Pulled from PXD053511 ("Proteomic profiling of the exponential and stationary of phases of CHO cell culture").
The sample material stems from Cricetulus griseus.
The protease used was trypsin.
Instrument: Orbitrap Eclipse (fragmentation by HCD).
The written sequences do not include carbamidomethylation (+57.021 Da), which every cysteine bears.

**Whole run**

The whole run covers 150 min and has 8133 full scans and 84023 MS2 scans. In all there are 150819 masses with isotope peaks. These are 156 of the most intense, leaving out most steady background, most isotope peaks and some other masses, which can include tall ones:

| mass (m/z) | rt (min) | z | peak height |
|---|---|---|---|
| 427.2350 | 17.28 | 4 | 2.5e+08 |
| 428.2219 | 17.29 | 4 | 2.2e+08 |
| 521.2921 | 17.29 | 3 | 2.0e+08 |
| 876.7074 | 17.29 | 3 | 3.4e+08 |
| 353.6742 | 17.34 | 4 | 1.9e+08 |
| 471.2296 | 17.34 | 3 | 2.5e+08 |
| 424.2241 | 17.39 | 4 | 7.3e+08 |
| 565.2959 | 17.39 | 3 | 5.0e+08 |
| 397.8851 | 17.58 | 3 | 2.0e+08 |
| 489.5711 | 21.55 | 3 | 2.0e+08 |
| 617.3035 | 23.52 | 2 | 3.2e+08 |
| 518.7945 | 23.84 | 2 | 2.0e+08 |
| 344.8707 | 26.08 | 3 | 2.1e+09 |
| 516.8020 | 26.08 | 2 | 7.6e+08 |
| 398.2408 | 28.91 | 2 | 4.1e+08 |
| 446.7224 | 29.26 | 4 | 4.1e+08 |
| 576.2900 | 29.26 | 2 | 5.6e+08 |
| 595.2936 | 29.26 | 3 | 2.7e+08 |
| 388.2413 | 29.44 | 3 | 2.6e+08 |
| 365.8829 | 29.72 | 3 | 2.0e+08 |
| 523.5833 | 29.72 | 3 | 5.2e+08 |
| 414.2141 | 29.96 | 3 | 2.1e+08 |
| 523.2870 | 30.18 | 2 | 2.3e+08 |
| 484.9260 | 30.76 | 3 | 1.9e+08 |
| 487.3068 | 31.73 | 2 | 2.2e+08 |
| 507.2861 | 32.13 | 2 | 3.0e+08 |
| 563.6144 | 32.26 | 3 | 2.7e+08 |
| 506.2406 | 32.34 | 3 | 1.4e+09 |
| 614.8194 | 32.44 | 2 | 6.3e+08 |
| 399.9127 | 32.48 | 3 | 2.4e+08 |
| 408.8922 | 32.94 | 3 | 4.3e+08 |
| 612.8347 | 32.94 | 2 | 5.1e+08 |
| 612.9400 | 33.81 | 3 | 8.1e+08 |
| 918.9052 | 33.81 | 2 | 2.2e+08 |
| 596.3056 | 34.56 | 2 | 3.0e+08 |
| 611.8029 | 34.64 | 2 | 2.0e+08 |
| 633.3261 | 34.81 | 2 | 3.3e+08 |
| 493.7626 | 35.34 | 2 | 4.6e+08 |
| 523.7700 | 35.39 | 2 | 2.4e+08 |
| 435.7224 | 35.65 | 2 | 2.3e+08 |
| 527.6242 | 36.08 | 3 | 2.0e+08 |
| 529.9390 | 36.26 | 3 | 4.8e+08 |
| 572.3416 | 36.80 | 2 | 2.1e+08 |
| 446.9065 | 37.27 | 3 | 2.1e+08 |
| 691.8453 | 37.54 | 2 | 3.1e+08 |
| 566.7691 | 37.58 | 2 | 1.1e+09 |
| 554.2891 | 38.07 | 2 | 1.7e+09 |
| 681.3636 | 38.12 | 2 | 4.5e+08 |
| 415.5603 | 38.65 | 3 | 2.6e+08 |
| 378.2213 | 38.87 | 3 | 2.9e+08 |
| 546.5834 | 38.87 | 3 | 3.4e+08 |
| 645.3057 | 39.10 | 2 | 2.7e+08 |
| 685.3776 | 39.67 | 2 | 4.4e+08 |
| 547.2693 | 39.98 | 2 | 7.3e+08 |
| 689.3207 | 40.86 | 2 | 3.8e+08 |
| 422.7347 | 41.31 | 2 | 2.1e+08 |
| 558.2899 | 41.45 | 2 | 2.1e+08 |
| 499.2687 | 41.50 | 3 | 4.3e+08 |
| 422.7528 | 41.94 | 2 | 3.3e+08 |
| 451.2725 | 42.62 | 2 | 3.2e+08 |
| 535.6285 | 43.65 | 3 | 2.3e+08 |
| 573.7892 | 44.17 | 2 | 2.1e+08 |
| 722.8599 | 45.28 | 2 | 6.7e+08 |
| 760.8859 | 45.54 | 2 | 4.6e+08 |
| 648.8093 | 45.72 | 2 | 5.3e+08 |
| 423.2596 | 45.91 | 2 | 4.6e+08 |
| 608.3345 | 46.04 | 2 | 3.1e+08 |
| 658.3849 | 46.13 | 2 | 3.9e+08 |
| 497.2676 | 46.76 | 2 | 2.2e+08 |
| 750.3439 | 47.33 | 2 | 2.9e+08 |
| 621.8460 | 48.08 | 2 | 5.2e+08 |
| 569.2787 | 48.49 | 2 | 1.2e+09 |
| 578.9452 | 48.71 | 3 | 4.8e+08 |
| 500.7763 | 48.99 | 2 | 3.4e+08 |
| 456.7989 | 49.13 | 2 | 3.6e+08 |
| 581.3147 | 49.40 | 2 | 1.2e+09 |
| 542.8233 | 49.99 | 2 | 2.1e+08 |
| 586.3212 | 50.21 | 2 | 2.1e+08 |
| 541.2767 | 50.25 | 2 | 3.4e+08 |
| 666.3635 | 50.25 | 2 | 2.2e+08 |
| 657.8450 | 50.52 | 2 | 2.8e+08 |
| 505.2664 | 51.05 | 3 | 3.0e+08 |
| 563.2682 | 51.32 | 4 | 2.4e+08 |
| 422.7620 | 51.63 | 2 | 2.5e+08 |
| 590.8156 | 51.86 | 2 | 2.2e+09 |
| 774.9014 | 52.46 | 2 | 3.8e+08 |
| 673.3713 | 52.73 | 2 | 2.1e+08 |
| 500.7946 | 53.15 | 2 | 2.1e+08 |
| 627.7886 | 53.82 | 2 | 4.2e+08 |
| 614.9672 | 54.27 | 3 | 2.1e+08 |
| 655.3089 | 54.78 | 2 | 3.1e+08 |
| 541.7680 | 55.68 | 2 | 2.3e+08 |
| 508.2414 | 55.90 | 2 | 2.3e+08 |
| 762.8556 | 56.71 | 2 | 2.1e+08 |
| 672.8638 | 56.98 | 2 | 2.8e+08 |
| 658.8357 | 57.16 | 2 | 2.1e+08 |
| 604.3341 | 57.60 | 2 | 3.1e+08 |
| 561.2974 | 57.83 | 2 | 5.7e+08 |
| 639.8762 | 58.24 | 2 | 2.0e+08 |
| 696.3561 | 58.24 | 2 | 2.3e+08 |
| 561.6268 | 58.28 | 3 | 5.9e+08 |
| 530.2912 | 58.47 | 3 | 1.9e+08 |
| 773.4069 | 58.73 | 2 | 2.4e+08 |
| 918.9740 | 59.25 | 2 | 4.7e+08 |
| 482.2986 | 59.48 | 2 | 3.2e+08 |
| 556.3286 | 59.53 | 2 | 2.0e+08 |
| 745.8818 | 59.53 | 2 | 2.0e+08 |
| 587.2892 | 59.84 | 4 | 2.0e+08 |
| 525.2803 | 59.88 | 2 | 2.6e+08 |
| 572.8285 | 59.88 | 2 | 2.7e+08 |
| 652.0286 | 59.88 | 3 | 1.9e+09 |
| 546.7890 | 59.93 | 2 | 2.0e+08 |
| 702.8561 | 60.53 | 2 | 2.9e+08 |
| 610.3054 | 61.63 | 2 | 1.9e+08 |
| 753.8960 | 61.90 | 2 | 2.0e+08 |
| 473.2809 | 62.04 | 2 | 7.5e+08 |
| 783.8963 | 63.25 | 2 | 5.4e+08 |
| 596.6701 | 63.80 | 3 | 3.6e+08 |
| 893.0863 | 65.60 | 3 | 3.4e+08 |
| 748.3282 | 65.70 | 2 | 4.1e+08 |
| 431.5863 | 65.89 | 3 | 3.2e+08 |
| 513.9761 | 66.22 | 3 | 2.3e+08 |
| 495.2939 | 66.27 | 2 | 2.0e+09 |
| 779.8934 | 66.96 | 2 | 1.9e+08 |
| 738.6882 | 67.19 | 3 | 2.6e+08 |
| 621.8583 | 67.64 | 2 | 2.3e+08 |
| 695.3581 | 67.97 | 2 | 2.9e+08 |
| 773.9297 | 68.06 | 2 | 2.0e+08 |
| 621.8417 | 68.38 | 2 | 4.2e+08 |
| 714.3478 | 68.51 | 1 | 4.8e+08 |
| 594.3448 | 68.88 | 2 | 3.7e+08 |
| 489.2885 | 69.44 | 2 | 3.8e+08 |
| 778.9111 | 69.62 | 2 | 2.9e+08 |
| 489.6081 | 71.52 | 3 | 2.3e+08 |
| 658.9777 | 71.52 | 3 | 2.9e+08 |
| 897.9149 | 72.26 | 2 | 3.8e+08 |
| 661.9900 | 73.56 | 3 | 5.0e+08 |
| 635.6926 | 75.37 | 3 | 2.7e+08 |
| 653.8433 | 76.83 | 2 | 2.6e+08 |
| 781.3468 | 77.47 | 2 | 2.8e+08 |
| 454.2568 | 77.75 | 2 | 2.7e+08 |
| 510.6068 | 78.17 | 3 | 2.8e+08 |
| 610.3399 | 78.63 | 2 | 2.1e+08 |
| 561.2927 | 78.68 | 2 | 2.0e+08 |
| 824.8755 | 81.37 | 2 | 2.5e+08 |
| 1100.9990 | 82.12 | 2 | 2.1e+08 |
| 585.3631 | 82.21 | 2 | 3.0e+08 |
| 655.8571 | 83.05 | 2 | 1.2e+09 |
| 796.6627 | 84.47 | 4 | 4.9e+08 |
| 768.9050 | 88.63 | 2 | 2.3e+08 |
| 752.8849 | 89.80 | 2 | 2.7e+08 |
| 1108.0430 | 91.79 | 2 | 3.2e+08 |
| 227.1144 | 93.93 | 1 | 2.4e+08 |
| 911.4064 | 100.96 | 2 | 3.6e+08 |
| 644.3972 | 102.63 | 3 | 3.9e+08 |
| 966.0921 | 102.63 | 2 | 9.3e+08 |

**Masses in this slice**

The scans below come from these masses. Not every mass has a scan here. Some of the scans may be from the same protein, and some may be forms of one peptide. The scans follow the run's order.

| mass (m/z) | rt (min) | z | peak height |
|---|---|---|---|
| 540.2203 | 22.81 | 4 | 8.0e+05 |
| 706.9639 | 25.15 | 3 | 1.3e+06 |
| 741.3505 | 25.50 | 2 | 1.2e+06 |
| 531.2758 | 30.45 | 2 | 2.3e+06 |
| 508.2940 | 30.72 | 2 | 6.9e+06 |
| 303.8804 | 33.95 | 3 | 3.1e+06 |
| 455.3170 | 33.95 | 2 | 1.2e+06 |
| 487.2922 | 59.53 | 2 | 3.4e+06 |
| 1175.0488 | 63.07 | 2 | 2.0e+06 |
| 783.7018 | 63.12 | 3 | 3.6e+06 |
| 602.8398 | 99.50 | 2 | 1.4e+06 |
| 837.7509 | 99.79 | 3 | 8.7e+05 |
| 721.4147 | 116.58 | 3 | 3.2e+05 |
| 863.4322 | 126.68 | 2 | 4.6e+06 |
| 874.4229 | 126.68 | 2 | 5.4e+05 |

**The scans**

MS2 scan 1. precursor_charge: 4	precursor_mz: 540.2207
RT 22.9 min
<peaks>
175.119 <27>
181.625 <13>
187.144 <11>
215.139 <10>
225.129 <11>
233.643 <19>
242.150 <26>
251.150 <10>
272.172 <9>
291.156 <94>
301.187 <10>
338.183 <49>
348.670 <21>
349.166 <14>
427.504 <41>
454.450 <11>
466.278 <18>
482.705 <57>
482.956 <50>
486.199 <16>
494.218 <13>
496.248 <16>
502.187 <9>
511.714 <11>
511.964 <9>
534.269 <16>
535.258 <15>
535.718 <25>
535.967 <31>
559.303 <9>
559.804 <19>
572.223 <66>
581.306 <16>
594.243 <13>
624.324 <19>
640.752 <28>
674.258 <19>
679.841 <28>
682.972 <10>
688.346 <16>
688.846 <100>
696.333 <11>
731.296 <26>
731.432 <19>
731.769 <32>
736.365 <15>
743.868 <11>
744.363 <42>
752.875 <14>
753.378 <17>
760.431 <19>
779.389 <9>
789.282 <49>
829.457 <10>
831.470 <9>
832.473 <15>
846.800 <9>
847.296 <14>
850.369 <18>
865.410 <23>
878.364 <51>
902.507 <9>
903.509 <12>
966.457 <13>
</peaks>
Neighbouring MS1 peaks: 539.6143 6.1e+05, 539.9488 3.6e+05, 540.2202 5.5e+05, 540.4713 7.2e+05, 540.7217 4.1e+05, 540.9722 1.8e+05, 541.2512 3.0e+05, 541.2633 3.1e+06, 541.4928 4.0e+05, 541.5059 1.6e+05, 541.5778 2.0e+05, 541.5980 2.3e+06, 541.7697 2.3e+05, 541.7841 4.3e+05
Call: DDDRTAGFHGDCDDDKYR [confident, 99%]
Protein: Zinc finger protein-like 1 (Zfpl1, A0A9J7FNE3)
Annotation: 175.119 y1 +R, 338.183 y2 +Y, 466.278 y3 +K, 233.643 y3 2+, 581.306 y4 +D, 291.156 y4 2+, 696.333 y5 +D, 348.670 y5 2+, 486.199 y7 2+ +CD, 572.223 y9 2+ +GD, 640.752 y10 2+ +H, 427.504 y10 3+, 482.705 y16 4+, 502.187 b4, 731.296 b7 +TAG, 878.364 b8 +F, 594.243 b11 2+ +HGD, 674.258 b12 2+ +C, 731.769 b13 2+ +D, 789.282 b14 2+ +D, 846.800 b15 2+ +D, 225.129 y3-NH3 2+, 850.369 a8, 535.718 prec-H2O 4+, 535.967 prec-NH3 4+, 482.956 y16 4+ iso1, 847.296 b15 2+ iso1

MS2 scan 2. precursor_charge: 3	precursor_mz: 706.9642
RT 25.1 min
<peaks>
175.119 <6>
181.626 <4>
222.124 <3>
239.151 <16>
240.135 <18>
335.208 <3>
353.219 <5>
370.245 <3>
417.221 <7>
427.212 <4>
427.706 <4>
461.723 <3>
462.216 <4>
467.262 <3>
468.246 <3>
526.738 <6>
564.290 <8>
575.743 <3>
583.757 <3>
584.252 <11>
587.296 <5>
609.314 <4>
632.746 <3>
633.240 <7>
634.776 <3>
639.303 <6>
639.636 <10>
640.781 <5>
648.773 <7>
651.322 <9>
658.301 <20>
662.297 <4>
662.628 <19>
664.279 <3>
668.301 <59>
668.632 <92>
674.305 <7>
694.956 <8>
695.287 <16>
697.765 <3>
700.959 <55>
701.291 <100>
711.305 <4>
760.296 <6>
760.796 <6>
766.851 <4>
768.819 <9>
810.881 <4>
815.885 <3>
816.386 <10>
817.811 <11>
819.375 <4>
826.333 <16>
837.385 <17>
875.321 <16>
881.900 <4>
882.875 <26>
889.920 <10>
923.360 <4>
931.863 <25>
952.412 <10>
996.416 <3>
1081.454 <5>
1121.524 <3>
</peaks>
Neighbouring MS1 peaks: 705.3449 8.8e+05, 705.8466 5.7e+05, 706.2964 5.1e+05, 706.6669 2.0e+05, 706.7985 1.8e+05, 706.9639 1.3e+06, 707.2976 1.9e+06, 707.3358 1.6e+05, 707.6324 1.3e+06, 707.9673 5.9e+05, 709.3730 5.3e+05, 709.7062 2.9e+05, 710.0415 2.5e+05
Call: no reliable match

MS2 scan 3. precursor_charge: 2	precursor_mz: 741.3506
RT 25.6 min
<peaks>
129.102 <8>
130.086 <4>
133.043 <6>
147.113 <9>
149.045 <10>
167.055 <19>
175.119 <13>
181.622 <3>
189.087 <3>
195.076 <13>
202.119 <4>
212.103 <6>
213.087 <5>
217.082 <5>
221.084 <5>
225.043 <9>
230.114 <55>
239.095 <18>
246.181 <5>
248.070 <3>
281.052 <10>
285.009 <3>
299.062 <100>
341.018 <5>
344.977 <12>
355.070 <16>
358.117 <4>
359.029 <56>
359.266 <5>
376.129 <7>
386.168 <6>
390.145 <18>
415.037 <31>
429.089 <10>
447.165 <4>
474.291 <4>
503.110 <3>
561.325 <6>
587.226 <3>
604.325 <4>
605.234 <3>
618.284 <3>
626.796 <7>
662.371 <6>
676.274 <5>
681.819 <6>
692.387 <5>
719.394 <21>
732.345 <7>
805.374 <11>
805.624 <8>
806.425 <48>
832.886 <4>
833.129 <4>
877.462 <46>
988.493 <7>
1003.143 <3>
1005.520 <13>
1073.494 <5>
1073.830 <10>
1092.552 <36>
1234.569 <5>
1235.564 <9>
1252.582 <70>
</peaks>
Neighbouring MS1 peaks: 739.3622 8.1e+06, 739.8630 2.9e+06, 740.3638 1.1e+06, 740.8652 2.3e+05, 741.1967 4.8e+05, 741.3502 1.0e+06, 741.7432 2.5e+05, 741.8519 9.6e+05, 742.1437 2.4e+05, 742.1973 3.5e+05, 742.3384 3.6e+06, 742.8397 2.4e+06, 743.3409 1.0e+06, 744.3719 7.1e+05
Call: TQCSQASGTSDLVK [confident, 99%]
Protein: CWF19-like protein 2 (Cwf19l2, A0A9J7G031)
Annotation: 147.113 y1 +K, 246.181 y2 +V, 359.266 y3 +L, 474.291 y4 +D, 561.325 y5 +S, 662.371 y6 +T, 719.394 y7 +G, 806.425 y8 +S, 877.462 y9 +A, 1005.520 y10 +Q, 1092.552 y11 +S, 1252.582 y12 +C, 626.796 y12 2+, 230.114 b2 +TQ, 390.145 b3 +C, 605.234 b5 +SQ, 676.274 b6 +A, 129.102 y1-H2O, 130.086 y1-NH3, 988.493 y10-NH3, 1234.569 y12-H2O, 1235.564 y12-NH3, 618.284 y12-NH3 2+, 681.819 y13-H2O 2+, 212.103 b2-H2O, 213.087 b2-NH3, 587.226 b5-H2O, 202.119 a2, 732.345 prec-H2O 2+, 189.087 TS internal, 248.070 CS internal, 358.117 QCS-H2O internal, 376.129 QCS internal, 447.165 CSQA internal, 133.043 immonium C(cam)

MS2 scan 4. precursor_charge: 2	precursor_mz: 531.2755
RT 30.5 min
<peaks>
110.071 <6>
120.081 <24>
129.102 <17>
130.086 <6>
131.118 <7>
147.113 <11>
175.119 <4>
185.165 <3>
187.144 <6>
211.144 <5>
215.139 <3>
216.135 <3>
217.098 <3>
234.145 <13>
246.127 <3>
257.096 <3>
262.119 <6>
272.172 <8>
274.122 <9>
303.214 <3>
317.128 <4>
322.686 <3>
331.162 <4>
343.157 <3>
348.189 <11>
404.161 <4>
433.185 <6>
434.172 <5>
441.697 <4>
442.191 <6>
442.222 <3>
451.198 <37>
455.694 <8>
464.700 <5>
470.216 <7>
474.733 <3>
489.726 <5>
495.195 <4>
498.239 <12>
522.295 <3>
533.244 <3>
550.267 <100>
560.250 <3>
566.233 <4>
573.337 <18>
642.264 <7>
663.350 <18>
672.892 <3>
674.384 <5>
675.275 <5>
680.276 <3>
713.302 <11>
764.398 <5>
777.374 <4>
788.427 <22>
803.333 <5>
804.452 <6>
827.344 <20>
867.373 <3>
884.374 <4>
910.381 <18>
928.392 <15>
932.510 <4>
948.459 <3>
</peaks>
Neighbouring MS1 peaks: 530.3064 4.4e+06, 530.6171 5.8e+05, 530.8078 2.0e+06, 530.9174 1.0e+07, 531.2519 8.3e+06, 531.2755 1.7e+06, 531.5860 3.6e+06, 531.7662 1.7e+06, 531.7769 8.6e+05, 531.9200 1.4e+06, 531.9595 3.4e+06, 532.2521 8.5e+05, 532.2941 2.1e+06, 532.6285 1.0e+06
Call: LCNTPLTSR [probable, 90%]
Protein: Zinc finger protein-like 1 (Zfpl1, A0A9J7FNE3)
Annotation: 175.119 y1 +R, 573.337 y5, 674.384 y6 +T, 788.427 y7 +N, 948.459 y8 +C, 474.733 y8 2+, 274.122 b2 +LC, 246.127 a2

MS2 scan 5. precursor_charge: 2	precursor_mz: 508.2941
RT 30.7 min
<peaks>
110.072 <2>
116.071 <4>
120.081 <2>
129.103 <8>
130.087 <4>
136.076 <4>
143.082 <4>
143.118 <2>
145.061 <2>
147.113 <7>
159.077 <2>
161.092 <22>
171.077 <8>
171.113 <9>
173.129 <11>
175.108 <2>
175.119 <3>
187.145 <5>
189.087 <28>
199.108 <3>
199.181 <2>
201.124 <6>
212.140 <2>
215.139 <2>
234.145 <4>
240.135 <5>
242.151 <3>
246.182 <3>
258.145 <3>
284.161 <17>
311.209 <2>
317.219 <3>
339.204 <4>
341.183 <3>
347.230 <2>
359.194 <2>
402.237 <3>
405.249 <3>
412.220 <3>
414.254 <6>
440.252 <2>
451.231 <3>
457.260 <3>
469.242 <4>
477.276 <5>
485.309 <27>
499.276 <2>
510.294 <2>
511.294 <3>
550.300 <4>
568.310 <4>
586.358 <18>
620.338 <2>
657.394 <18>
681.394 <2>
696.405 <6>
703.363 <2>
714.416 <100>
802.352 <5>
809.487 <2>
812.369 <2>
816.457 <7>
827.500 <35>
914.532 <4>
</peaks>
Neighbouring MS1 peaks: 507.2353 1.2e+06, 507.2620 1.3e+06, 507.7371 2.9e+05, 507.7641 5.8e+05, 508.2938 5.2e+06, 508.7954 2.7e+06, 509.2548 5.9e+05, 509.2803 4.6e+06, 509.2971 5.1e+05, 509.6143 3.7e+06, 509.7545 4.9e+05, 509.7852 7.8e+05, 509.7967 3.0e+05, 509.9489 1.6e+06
Call: TSLGATPAAVK [confident, 99%]
Protein: Macrophage-capping protein (Capg, A0A8C2LBR7)
Annotation: 147.113 y1 +K, 246.182 y2 +V, 317.219 y3 +A, 485.309 y5 +PA, 586.358 y6 +T, 657.394 y7 +A, 714.416 y8 +G, 827.500 y9 +L, 414.254 y9 2+, 914.532 y10 +S, 189.087 b2 +TS, 359.194 b4 +LG, 129.103 y1-H2O, 130.087 y1-NH3, 696.405 y8-H2O, 809.487 y9-H2O, 405.249 y9-H2O 2+, 171.077 b2-H2O, 284.161 b3-H2O, 341.183 b4-H2O, 412.220 b5-H2O, 161.092 a2, 143.082 AA internal, 143.118 LG-CO internal, 171.113 LG internal, 173.129 SL-CO internal, 199.108 TP internal, 201.124 SL internal, 240.135 PAA internal, 242.151 LGA internal, 258.145 SLG internal, 339.204 PAAV internal

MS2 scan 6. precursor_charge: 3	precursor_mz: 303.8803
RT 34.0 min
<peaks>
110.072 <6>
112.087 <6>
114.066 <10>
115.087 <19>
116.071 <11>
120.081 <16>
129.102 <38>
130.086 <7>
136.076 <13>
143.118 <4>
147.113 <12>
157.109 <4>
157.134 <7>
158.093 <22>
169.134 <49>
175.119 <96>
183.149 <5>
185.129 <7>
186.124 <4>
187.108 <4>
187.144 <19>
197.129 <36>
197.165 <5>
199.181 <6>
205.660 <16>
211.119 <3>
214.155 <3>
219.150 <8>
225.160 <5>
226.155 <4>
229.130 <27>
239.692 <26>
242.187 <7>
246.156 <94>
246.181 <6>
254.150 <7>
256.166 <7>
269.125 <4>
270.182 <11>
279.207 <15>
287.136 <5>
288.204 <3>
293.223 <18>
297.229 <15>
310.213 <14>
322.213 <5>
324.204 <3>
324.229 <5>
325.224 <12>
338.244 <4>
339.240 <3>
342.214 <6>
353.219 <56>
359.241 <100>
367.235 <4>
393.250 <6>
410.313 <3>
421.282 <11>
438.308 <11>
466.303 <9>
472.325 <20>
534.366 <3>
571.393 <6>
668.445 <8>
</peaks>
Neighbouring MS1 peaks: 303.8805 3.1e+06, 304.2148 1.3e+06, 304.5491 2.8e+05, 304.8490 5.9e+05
Call: LKPVLIAR [probable, 95%]
Protein: Macrophage-capping protein (Capg, A0A8C2LBR7)
Annotation: 175.119 y1 +R, 246.156 y2 +A, 359.241 y3 +I, 472.325 y4 +L, 571.393 y5 +V, 668.445 y6 +P, 242.187 b2 +LK, 339.240 b3 +P, 438.308 b4 +V, 157.109 y1-H2O, 158.093 y1-NH3, 229.130 y2-NH3, 342.214 y3-NH3, 225.160 b2-NH3, 322.213 b3-NH3, 421.282 b4-NH3, 534.366 b5-NH3, 324.229 b6-NH3 2+, 410.313 a4, 157.134 IA-CO internal, 169.134 PV-CO internal, 185.129 IA internal, 197.129 PV internal, 226.155 KP internal, 310.213 PVL internal, 325.224 KPV internal, 112.087 immonium R-NH3

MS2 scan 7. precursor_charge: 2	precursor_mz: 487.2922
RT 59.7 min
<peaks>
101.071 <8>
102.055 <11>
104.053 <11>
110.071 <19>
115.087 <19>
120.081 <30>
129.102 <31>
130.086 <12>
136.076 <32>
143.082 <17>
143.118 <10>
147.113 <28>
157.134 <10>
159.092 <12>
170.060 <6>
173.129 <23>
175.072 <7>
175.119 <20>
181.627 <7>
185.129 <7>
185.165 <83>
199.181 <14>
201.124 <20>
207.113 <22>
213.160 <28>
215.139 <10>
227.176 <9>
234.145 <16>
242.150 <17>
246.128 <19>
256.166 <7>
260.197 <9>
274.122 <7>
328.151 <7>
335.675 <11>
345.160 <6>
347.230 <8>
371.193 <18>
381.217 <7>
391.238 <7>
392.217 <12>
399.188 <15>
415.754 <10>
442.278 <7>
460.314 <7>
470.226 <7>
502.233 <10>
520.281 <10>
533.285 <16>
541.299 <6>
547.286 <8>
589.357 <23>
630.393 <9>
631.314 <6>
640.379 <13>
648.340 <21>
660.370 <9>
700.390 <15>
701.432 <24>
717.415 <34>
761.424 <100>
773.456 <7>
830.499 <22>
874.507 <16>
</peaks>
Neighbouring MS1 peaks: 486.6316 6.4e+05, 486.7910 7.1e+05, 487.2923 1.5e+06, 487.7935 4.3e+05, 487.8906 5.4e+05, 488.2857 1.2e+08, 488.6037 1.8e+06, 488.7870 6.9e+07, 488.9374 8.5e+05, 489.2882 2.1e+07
Call: VIIQEMLK [confident, 99%]
Protein: Replication factor C subunit 3 (Rfc3, A0A061I1V0)
Annotation: 147.113 y1 +K, 260.197 y2 +L, 391.238 y3 +M, 520.281 y4 +E, 648.340 y5 +Q, 761.424 y6 +I, 381.217 y6 2+, 874.507 y7 +I, 213.160 b2 +VI, 129.102 y1-H2O, 130.086 y1-NH3, 631.314 y5-NH3, 185.165 a2, 371.193 IQE internal, 502.233 IQEM internal, 101.071 immonium Q, 102.055 immonium E, 104.053 immonium M

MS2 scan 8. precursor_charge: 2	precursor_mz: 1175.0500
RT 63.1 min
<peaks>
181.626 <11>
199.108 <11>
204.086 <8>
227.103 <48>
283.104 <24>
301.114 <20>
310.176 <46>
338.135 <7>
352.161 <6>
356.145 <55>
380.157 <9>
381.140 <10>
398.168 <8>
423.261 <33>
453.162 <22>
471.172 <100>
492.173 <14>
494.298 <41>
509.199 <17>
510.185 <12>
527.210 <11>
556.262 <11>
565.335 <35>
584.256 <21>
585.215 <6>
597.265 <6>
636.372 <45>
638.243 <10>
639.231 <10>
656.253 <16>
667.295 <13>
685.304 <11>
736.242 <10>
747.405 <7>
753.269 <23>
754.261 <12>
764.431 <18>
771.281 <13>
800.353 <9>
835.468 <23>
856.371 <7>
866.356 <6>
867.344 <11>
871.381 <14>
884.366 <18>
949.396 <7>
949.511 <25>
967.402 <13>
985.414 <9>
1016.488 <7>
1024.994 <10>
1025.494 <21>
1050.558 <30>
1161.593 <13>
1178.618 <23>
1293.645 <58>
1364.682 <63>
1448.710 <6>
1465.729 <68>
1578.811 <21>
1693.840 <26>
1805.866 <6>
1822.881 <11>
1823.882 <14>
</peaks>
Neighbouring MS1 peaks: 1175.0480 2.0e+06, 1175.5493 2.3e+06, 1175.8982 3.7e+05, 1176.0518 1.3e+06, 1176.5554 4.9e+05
Call: EGNPEEDLTADQTNAQAAALYK [confident, 99%]
Protein: Macrophage-capping protein (Capg, A0A8C2LBR7)
Annotation: 310.176 y2 +YK, 423.261 y3 +L, 494.298 y4 +A, 565.335 y5 +A, 636.372 y6 +A, 764.431 y7 +Q, 835.468 y8 +A, 949.511 y9 +N, 1050.558 y10 +T, 1178.618 y11 +Q, 1293.645 y12 +D, 1364.682 y13 +A, 1465.729 y14 +T, 1578.811 y15 +L, 1693.840 y16 +D, 1822.881 y17 +E, 1024.994 y19 2+ +PE, 301.114 b3 +EGN, 398.168 b4 +P, 527.210 b5 +E, 656.253 b6 +E, 771.281 b7 +D, 884.366 b8 +L, 985.414 b9 +T, 747.405 y7-NH3, 1161.593 y11-NH3, 1448.710 y14-NH3, 1805.866 y17-NH3, 1016.488 y19-NH3 2+, 283.104 b3-H2O, 380.157 b4-H2O, 381.140 b4-NH3, 509.199 b5-H2O, 510.185 b5-NH3, 638.243 b6-H2O, 639.231 b6-NH3, 753.269 b7-H2O, 866.356 b8-H2O, 867.344 b8-NH3, 967.402 b9-H2O, 856.371 a8, 199.108 PE-CO internal, 227.103 PE internal, 338.135 PEE-H2O internal, 356.145 PEE internal, 471.172 PEED internal, 584.256 PEEDL internal, 685.304 PEEDLT internal, 1025.494 y19 2+ iso1, 1823.882 y17 iso1

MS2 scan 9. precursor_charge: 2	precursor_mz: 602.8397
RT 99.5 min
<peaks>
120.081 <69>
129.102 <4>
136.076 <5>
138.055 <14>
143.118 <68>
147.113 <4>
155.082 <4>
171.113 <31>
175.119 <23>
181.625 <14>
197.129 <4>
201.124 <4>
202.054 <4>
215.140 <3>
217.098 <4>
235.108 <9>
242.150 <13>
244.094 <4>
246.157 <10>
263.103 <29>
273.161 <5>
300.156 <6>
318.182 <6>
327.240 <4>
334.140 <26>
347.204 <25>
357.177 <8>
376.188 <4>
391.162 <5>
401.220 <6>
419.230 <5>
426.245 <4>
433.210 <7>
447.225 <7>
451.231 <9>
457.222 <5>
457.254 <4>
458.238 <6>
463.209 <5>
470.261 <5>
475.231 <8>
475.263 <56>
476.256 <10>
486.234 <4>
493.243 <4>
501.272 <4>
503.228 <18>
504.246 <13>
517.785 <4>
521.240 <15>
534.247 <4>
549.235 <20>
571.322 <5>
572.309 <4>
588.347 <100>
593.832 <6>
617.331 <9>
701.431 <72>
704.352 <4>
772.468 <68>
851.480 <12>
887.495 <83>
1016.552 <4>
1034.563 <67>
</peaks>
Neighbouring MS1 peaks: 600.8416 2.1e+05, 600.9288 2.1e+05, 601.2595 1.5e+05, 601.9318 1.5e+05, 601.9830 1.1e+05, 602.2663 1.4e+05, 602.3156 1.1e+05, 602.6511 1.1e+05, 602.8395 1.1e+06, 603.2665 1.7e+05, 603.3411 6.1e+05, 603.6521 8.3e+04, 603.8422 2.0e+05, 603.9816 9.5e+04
Call: GIFDALLQTAR [confident, 99%]
Protein: Solute carrier family 25 member 35 (Slc25a35, G3GY50)
Annotation: 175.119 y1 +R, 246.157 y2 +A, 347.204 y3 +T, 475.263 y4 +Q, 588.347 y5 +L, 701.431 y6 +L, 772.468 y7 +A, 887.495 y8 +D, 1034.563 y9 +F, 517.785 y9 2+, 171.113 b2 +GI, 318.182 b3 +F, 433.210 b4 +D, 504.246 b5 +A, 617.331 b6 +L, 457.254 y4-H2O, 458.238 y4-NH3, 571.322 y5-NH3, 1016.552 y9-H2O, 486.234 b5-H2O, 143.118 a2, 593.832 prec-H2O 2+, 235.108 FD-CO internal, 242.150 LQ internal, 263.103 FD internal, 300.156 DAL internal, 334.140 FDA internal, 376.188 IFD internal, 447.225 IFDA internal, 120.081 immonium F

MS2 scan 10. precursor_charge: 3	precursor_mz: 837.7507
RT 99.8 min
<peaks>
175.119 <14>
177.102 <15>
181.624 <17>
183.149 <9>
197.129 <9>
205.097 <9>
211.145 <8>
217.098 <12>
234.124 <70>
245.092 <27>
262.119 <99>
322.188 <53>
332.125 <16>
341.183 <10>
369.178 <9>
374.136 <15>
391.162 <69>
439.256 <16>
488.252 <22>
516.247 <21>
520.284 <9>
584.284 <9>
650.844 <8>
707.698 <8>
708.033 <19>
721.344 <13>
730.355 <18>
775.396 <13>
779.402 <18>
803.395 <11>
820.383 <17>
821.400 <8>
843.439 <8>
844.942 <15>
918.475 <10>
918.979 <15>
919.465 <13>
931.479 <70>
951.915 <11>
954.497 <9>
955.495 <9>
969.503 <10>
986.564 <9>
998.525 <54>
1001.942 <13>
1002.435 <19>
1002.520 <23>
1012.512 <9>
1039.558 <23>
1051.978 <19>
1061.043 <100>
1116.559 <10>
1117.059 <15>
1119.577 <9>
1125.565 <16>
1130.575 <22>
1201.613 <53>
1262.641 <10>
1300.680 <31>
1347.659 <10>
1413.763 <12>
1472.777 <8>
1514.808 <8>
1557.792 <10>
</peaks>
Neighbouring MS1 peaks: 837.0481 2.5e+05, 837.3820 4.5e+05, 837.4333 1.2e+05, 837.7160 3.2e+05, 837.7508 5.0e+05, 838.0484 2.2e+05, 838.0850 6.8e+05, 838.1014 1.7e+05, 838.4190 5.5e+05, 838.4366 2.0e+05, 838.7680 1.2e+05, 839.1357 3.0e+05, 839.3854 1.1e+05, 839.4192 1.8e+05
Call: NFEPSTFSSTLVAQAPLHFDFR [confident, 99%]
Protein: CWF19-like protein 2 (Cwf19l2, A0A9J7G031)
Annotation: 175.119 y1 +R, 322.188 y2 +F, 584.284 y4 +FD, 721.344 y5 +H, 931.479 y7 +PL, 1002.520 y8 +A, 1130.575 y9 +Q, 1201.613 y10 +A, 1300.680 y11 +V, 650.844 y11 2+, 1413.763 y12 +L, 1514.808 y13 +T, 844.942 y15 2+ +SS, 918.475 y16 2+ +F, 1012.512 y18 2+ +ST, 1061.043 y19 2+ +P, 707.698 y19 3+, 1125.565 y20 2+ +E, 262.119 b2 +NF, 391.162 b3 +E, 1116.559 y20-H2O 2+, 1117.059 y20-NH3 2+, 245.092 b2-NH3, 374.136 b3-NH3, 234.124 a2, 183.149 PL-CO internal, 211.145 PL internal, 708.033 y19 3+ iso1, 918.979 y16 2+ iso1

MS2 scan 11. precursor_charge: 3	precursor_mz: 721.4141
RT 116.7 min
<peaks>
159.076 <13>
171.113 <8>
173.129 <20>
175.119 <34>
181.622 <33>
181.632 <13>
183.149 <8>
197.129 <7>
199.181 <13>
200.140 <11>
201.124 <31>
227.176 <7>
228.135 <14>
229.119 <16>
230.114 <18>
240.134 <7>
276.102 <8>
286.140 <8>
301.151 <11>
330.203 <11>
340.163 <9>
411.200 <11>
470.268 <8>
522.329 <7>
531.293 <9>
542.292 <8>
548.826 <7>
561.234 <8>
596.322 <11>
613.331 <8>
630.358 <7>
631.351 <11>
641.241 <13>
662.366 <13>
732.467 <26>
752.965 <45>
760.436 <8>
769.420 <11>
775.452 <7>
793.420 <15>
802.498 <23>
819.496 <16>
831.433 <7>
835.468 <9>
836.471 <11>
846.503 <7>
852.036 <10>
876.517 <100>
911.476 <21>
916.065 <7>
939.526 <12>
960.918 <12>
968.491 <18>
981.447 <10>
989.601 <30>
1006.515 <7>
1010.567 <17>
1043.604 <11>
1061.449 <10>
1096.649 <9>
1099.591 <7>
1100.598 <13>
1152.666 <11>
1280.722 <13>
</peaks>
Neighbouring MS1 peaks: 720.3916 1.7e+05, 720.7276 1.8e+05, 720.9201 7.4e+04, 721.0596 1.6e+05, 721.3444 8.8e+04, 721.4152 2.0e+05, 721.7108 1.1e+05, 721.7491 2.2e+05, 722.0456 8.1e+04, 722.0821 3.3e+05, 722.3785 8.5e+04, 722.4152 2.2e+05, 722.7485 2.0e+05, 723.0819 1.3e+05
Call: SAAAGALAGVIGAYLGSPIYLVK [confident, 99%]
Protein: Solute carrier family 25 member 35 (Slc25a35, G3GY50)
Annotation: 522.329 y4, 732.467 y6 +PI, 819.496 y7 +S, 876.517 y8 +G, 989.601 y9 +L, 1152.666 y10 +Y, 1280.722 y12 +GA, 775.452 y15 2+ +GVI, 159.076 b2 +SA, 230.114 b3 +A, 301.151 b4 +A, 542.292 b7 +GAL, 613.331 b8 +A, 769.420 b10 +GV, 939.526 b12 +IG, 1010.567 b13 +A, 340.163 b5-H2O, 411.200 b6-H2O, 228.135 AGV internal

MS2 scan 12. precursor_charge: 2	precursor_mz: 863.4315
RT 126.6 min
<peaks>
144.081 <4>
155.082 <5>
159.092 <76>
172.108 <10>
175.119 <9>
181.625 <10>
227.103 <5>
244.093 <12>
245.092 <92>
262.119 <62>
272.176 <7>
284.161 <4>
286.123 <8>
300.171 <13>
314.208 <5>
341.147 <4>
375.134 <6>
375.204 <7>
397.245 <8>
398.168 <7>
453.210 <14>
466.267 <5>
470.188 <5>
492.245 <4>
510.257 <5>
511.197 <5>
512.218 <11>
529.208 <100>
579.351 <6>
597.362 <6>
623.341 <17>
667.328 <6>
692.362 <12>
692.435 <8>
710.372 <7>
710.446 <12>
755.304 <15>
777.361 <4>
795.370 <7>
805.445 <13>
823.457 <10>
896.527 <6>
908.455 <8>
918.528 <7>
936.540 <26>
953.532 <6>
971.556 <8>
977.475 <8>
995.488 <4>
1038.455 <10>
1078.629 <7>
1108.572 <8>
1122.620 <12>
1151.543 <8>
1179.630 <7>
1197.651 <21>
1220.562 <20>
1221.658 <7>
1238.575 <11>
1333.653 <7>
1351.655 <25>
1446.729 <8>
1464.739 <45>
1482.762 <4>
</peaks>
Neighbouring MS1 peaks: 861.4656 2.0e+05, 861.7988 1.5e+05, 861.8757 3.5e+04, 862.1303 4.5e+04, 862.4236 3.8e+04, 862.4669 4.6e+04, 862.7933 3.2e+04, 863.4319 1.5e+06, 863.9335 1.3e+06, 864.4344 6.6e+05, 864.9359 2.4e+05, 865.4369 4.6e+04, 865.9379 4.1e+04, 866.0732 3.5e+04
Call: GADPGMPEPSVLSLLWG [confident, 99%]
Protein: Mitochondrial import receptor subunit TOM7 homolog (Tomm7, A0A8C2QPV1)
Annotation: 262.119 y2 +WG, 375.204 y3 +L, 971.556 y9, 1197.651 y11 +PE, 1482.762 y14 +PGM, 244.093 b3 +GAD, 341.147 b4 +P, 398.168 b5 +G, 529.208 b6 +M, 755.304 b8 +PE, 1038.455 b11 +PSV, 1151.543 b12 +L, 1238.575 b13 +S, 1351.655 b14 +L, 1464.739 b15 +L, 511.197 b6-H2O, 1220.562 b13-H2O, 1333.653 b14-H2O, 1446.729 b15-H2O, 155.082 PG internal, 227.103 PE internal, 272.176 LW-CO internal, 284.161 PSV internal, 286.123 PGM internal, 300.171 LW internal, 314.208 LSL internal, 397.245 PSVL internal, 510.257 PEPSV internal, 512.218 PGMPE internal, 597.362 PSVLSL internal, 623.341 PEPSVL internal, 159.092 immonium W

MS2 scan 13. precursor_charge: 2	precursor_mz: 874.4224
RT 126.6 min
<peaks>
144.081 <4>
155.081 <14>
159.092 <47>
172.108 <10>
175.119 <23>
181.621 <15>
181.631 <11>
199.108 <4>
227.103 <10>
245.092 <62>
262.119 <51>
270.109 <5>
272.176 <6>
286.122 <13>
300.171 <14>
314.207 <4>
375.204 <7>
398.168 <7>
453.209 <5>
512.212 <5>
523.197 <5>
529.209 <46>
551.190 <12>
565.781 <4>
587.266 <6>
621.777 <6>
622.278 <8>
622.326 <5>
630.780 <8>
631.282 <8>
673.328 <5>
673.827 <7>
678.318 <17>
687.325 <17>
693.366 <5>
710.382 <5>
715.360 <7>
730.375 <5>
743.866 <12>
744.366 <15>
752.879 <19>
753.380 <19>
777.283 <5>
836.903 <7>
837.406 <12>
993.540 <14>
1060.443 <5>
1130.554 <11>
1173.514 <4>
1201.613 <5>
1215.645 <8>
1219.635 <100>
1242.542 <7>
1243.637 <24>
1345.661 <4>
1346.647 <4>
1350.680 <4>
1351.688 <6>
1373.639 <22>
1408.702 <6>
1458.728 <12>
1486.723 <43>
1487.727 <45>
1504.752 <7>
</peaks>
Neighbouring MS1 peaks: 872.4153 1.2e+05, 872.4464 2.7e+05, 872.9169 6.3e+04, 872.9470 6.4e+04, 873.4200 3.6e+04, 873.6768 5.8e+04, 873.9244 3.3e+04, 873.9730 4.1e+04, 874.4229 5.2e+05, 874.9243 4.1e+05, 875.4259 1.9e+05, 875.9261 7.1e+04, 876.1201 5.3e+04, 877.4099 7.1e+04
Against scan 12, this peptide measures about 21.98 Da heavier. Recurring here: that scan's b5, b6, y2 and y3. Shifted by that mass: that scan's b8 to 777.283, b11 to 1060.443, b12 to 1173.514, b14 to 1373.639, b15 to 1486.723.
Call: GADPGMPEPSVLSLLWG with a sodium ion in place of a proton (+21.982 Da) (unlocalised) [probable, 90%]
Protein: Mitochondrial import receptor subunit TOM7 homolog (Tomm7, A0A8C2QPV1)
Annotation: 262.119 y2 +WG, 375.204 y3 +L, 1219.635 y11, 1350.680 y12 +M, 1504.752 y14 +PG, 398.168 b5, 529.209 b6 +M, 777.283 b8 +PE(+21.98), 1060.443 b11 +PSV, 1173.514 b12 +L, 1373.639 b14 +SL, 1486.723 b15 +L, 1242.542 b13-H2O, 1458.728 a15, 270.109 DPG internal, 286.122 PGM internal, 314.207 LSL internal, 159.092 immonium W, 1351.688 y12 iso1, 1487.727 b15 iso1

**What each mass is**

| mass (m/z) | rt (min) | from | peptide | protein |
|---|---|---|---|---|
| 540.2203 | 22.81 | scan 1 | DDDRTAGFHGDCDDDKYR | Zfpl1 |
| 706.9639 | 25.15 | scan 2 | unassigned | - |
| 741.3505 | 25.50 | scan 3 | TQCSQASGTSDLVK | Cwf19l2 |
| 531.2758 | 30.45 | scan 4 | LCNTPLTSR | Zfpl1 |
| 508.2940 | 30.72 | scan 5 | TSLGATPAAVK | Capg |
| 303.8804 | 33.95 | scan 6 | LKPVLIAR | Capg |
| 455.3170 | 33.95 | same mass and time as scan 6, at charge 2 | LKPVLIAR | Capg |
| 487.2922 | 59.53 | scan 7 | VIIQEMLK | Rfc3 |
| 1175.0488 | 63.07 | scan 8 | EGNPEEDLTADQTNAQAAALYK | Capg |
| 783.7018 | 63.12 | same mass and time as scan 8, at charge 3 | EGNPEEDLTADQTNAQAAALYK | Capg |
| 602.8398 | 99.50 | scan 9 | GIFDALLQTAR | Slc25a35 |
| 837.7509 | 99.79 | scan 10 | NFEPSTFSSTLVAQAPLHFDFR | Cwf19l2 |
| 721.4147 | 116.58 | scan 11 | SAAAGALAGVIGAYLGSPIYLVK | Slc25a35 |
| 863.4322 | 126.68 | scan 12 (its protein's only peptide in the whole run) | GADPGMPEPSVLSLLWG | Tomm7 (rests on one peptide) |
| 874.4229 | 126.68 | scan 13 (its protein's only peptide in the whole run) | GADPGMPEPSVLSLLWG, carrying a sodium ion in place of a proton (+21.982 Da) at an undetermined site | Tomm7 (rests on one peptide) |

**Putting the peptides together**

- Scans 1 and 4: 2 peptides of Zinc finger protein-like 1 (Zfpl1, A0A9J7FNE3). These scans cover residues 107-115 and 271-288 of its 362 residues.
- Scans 3 and 10: 2 peptides of CWF19-like protein 2 (Cwf19l2, A0A9J7G031). These scans cover residues 295-308 and 385-406 of its 895 residues.
- Scans 5, 6 and 8: 3 peptides of Macrophage-capping protein (Capg, A0A8C2LBR7). These scans cover residues 29-36, 128-138 and 233-254 of its 349 residues.
- Scans 9 and 11: 2 peptides of Solute carrier family 25 member 35 (Slc25a35, G3GY50). These scans cover residues 105-127 and 249-259 of its 300 residues.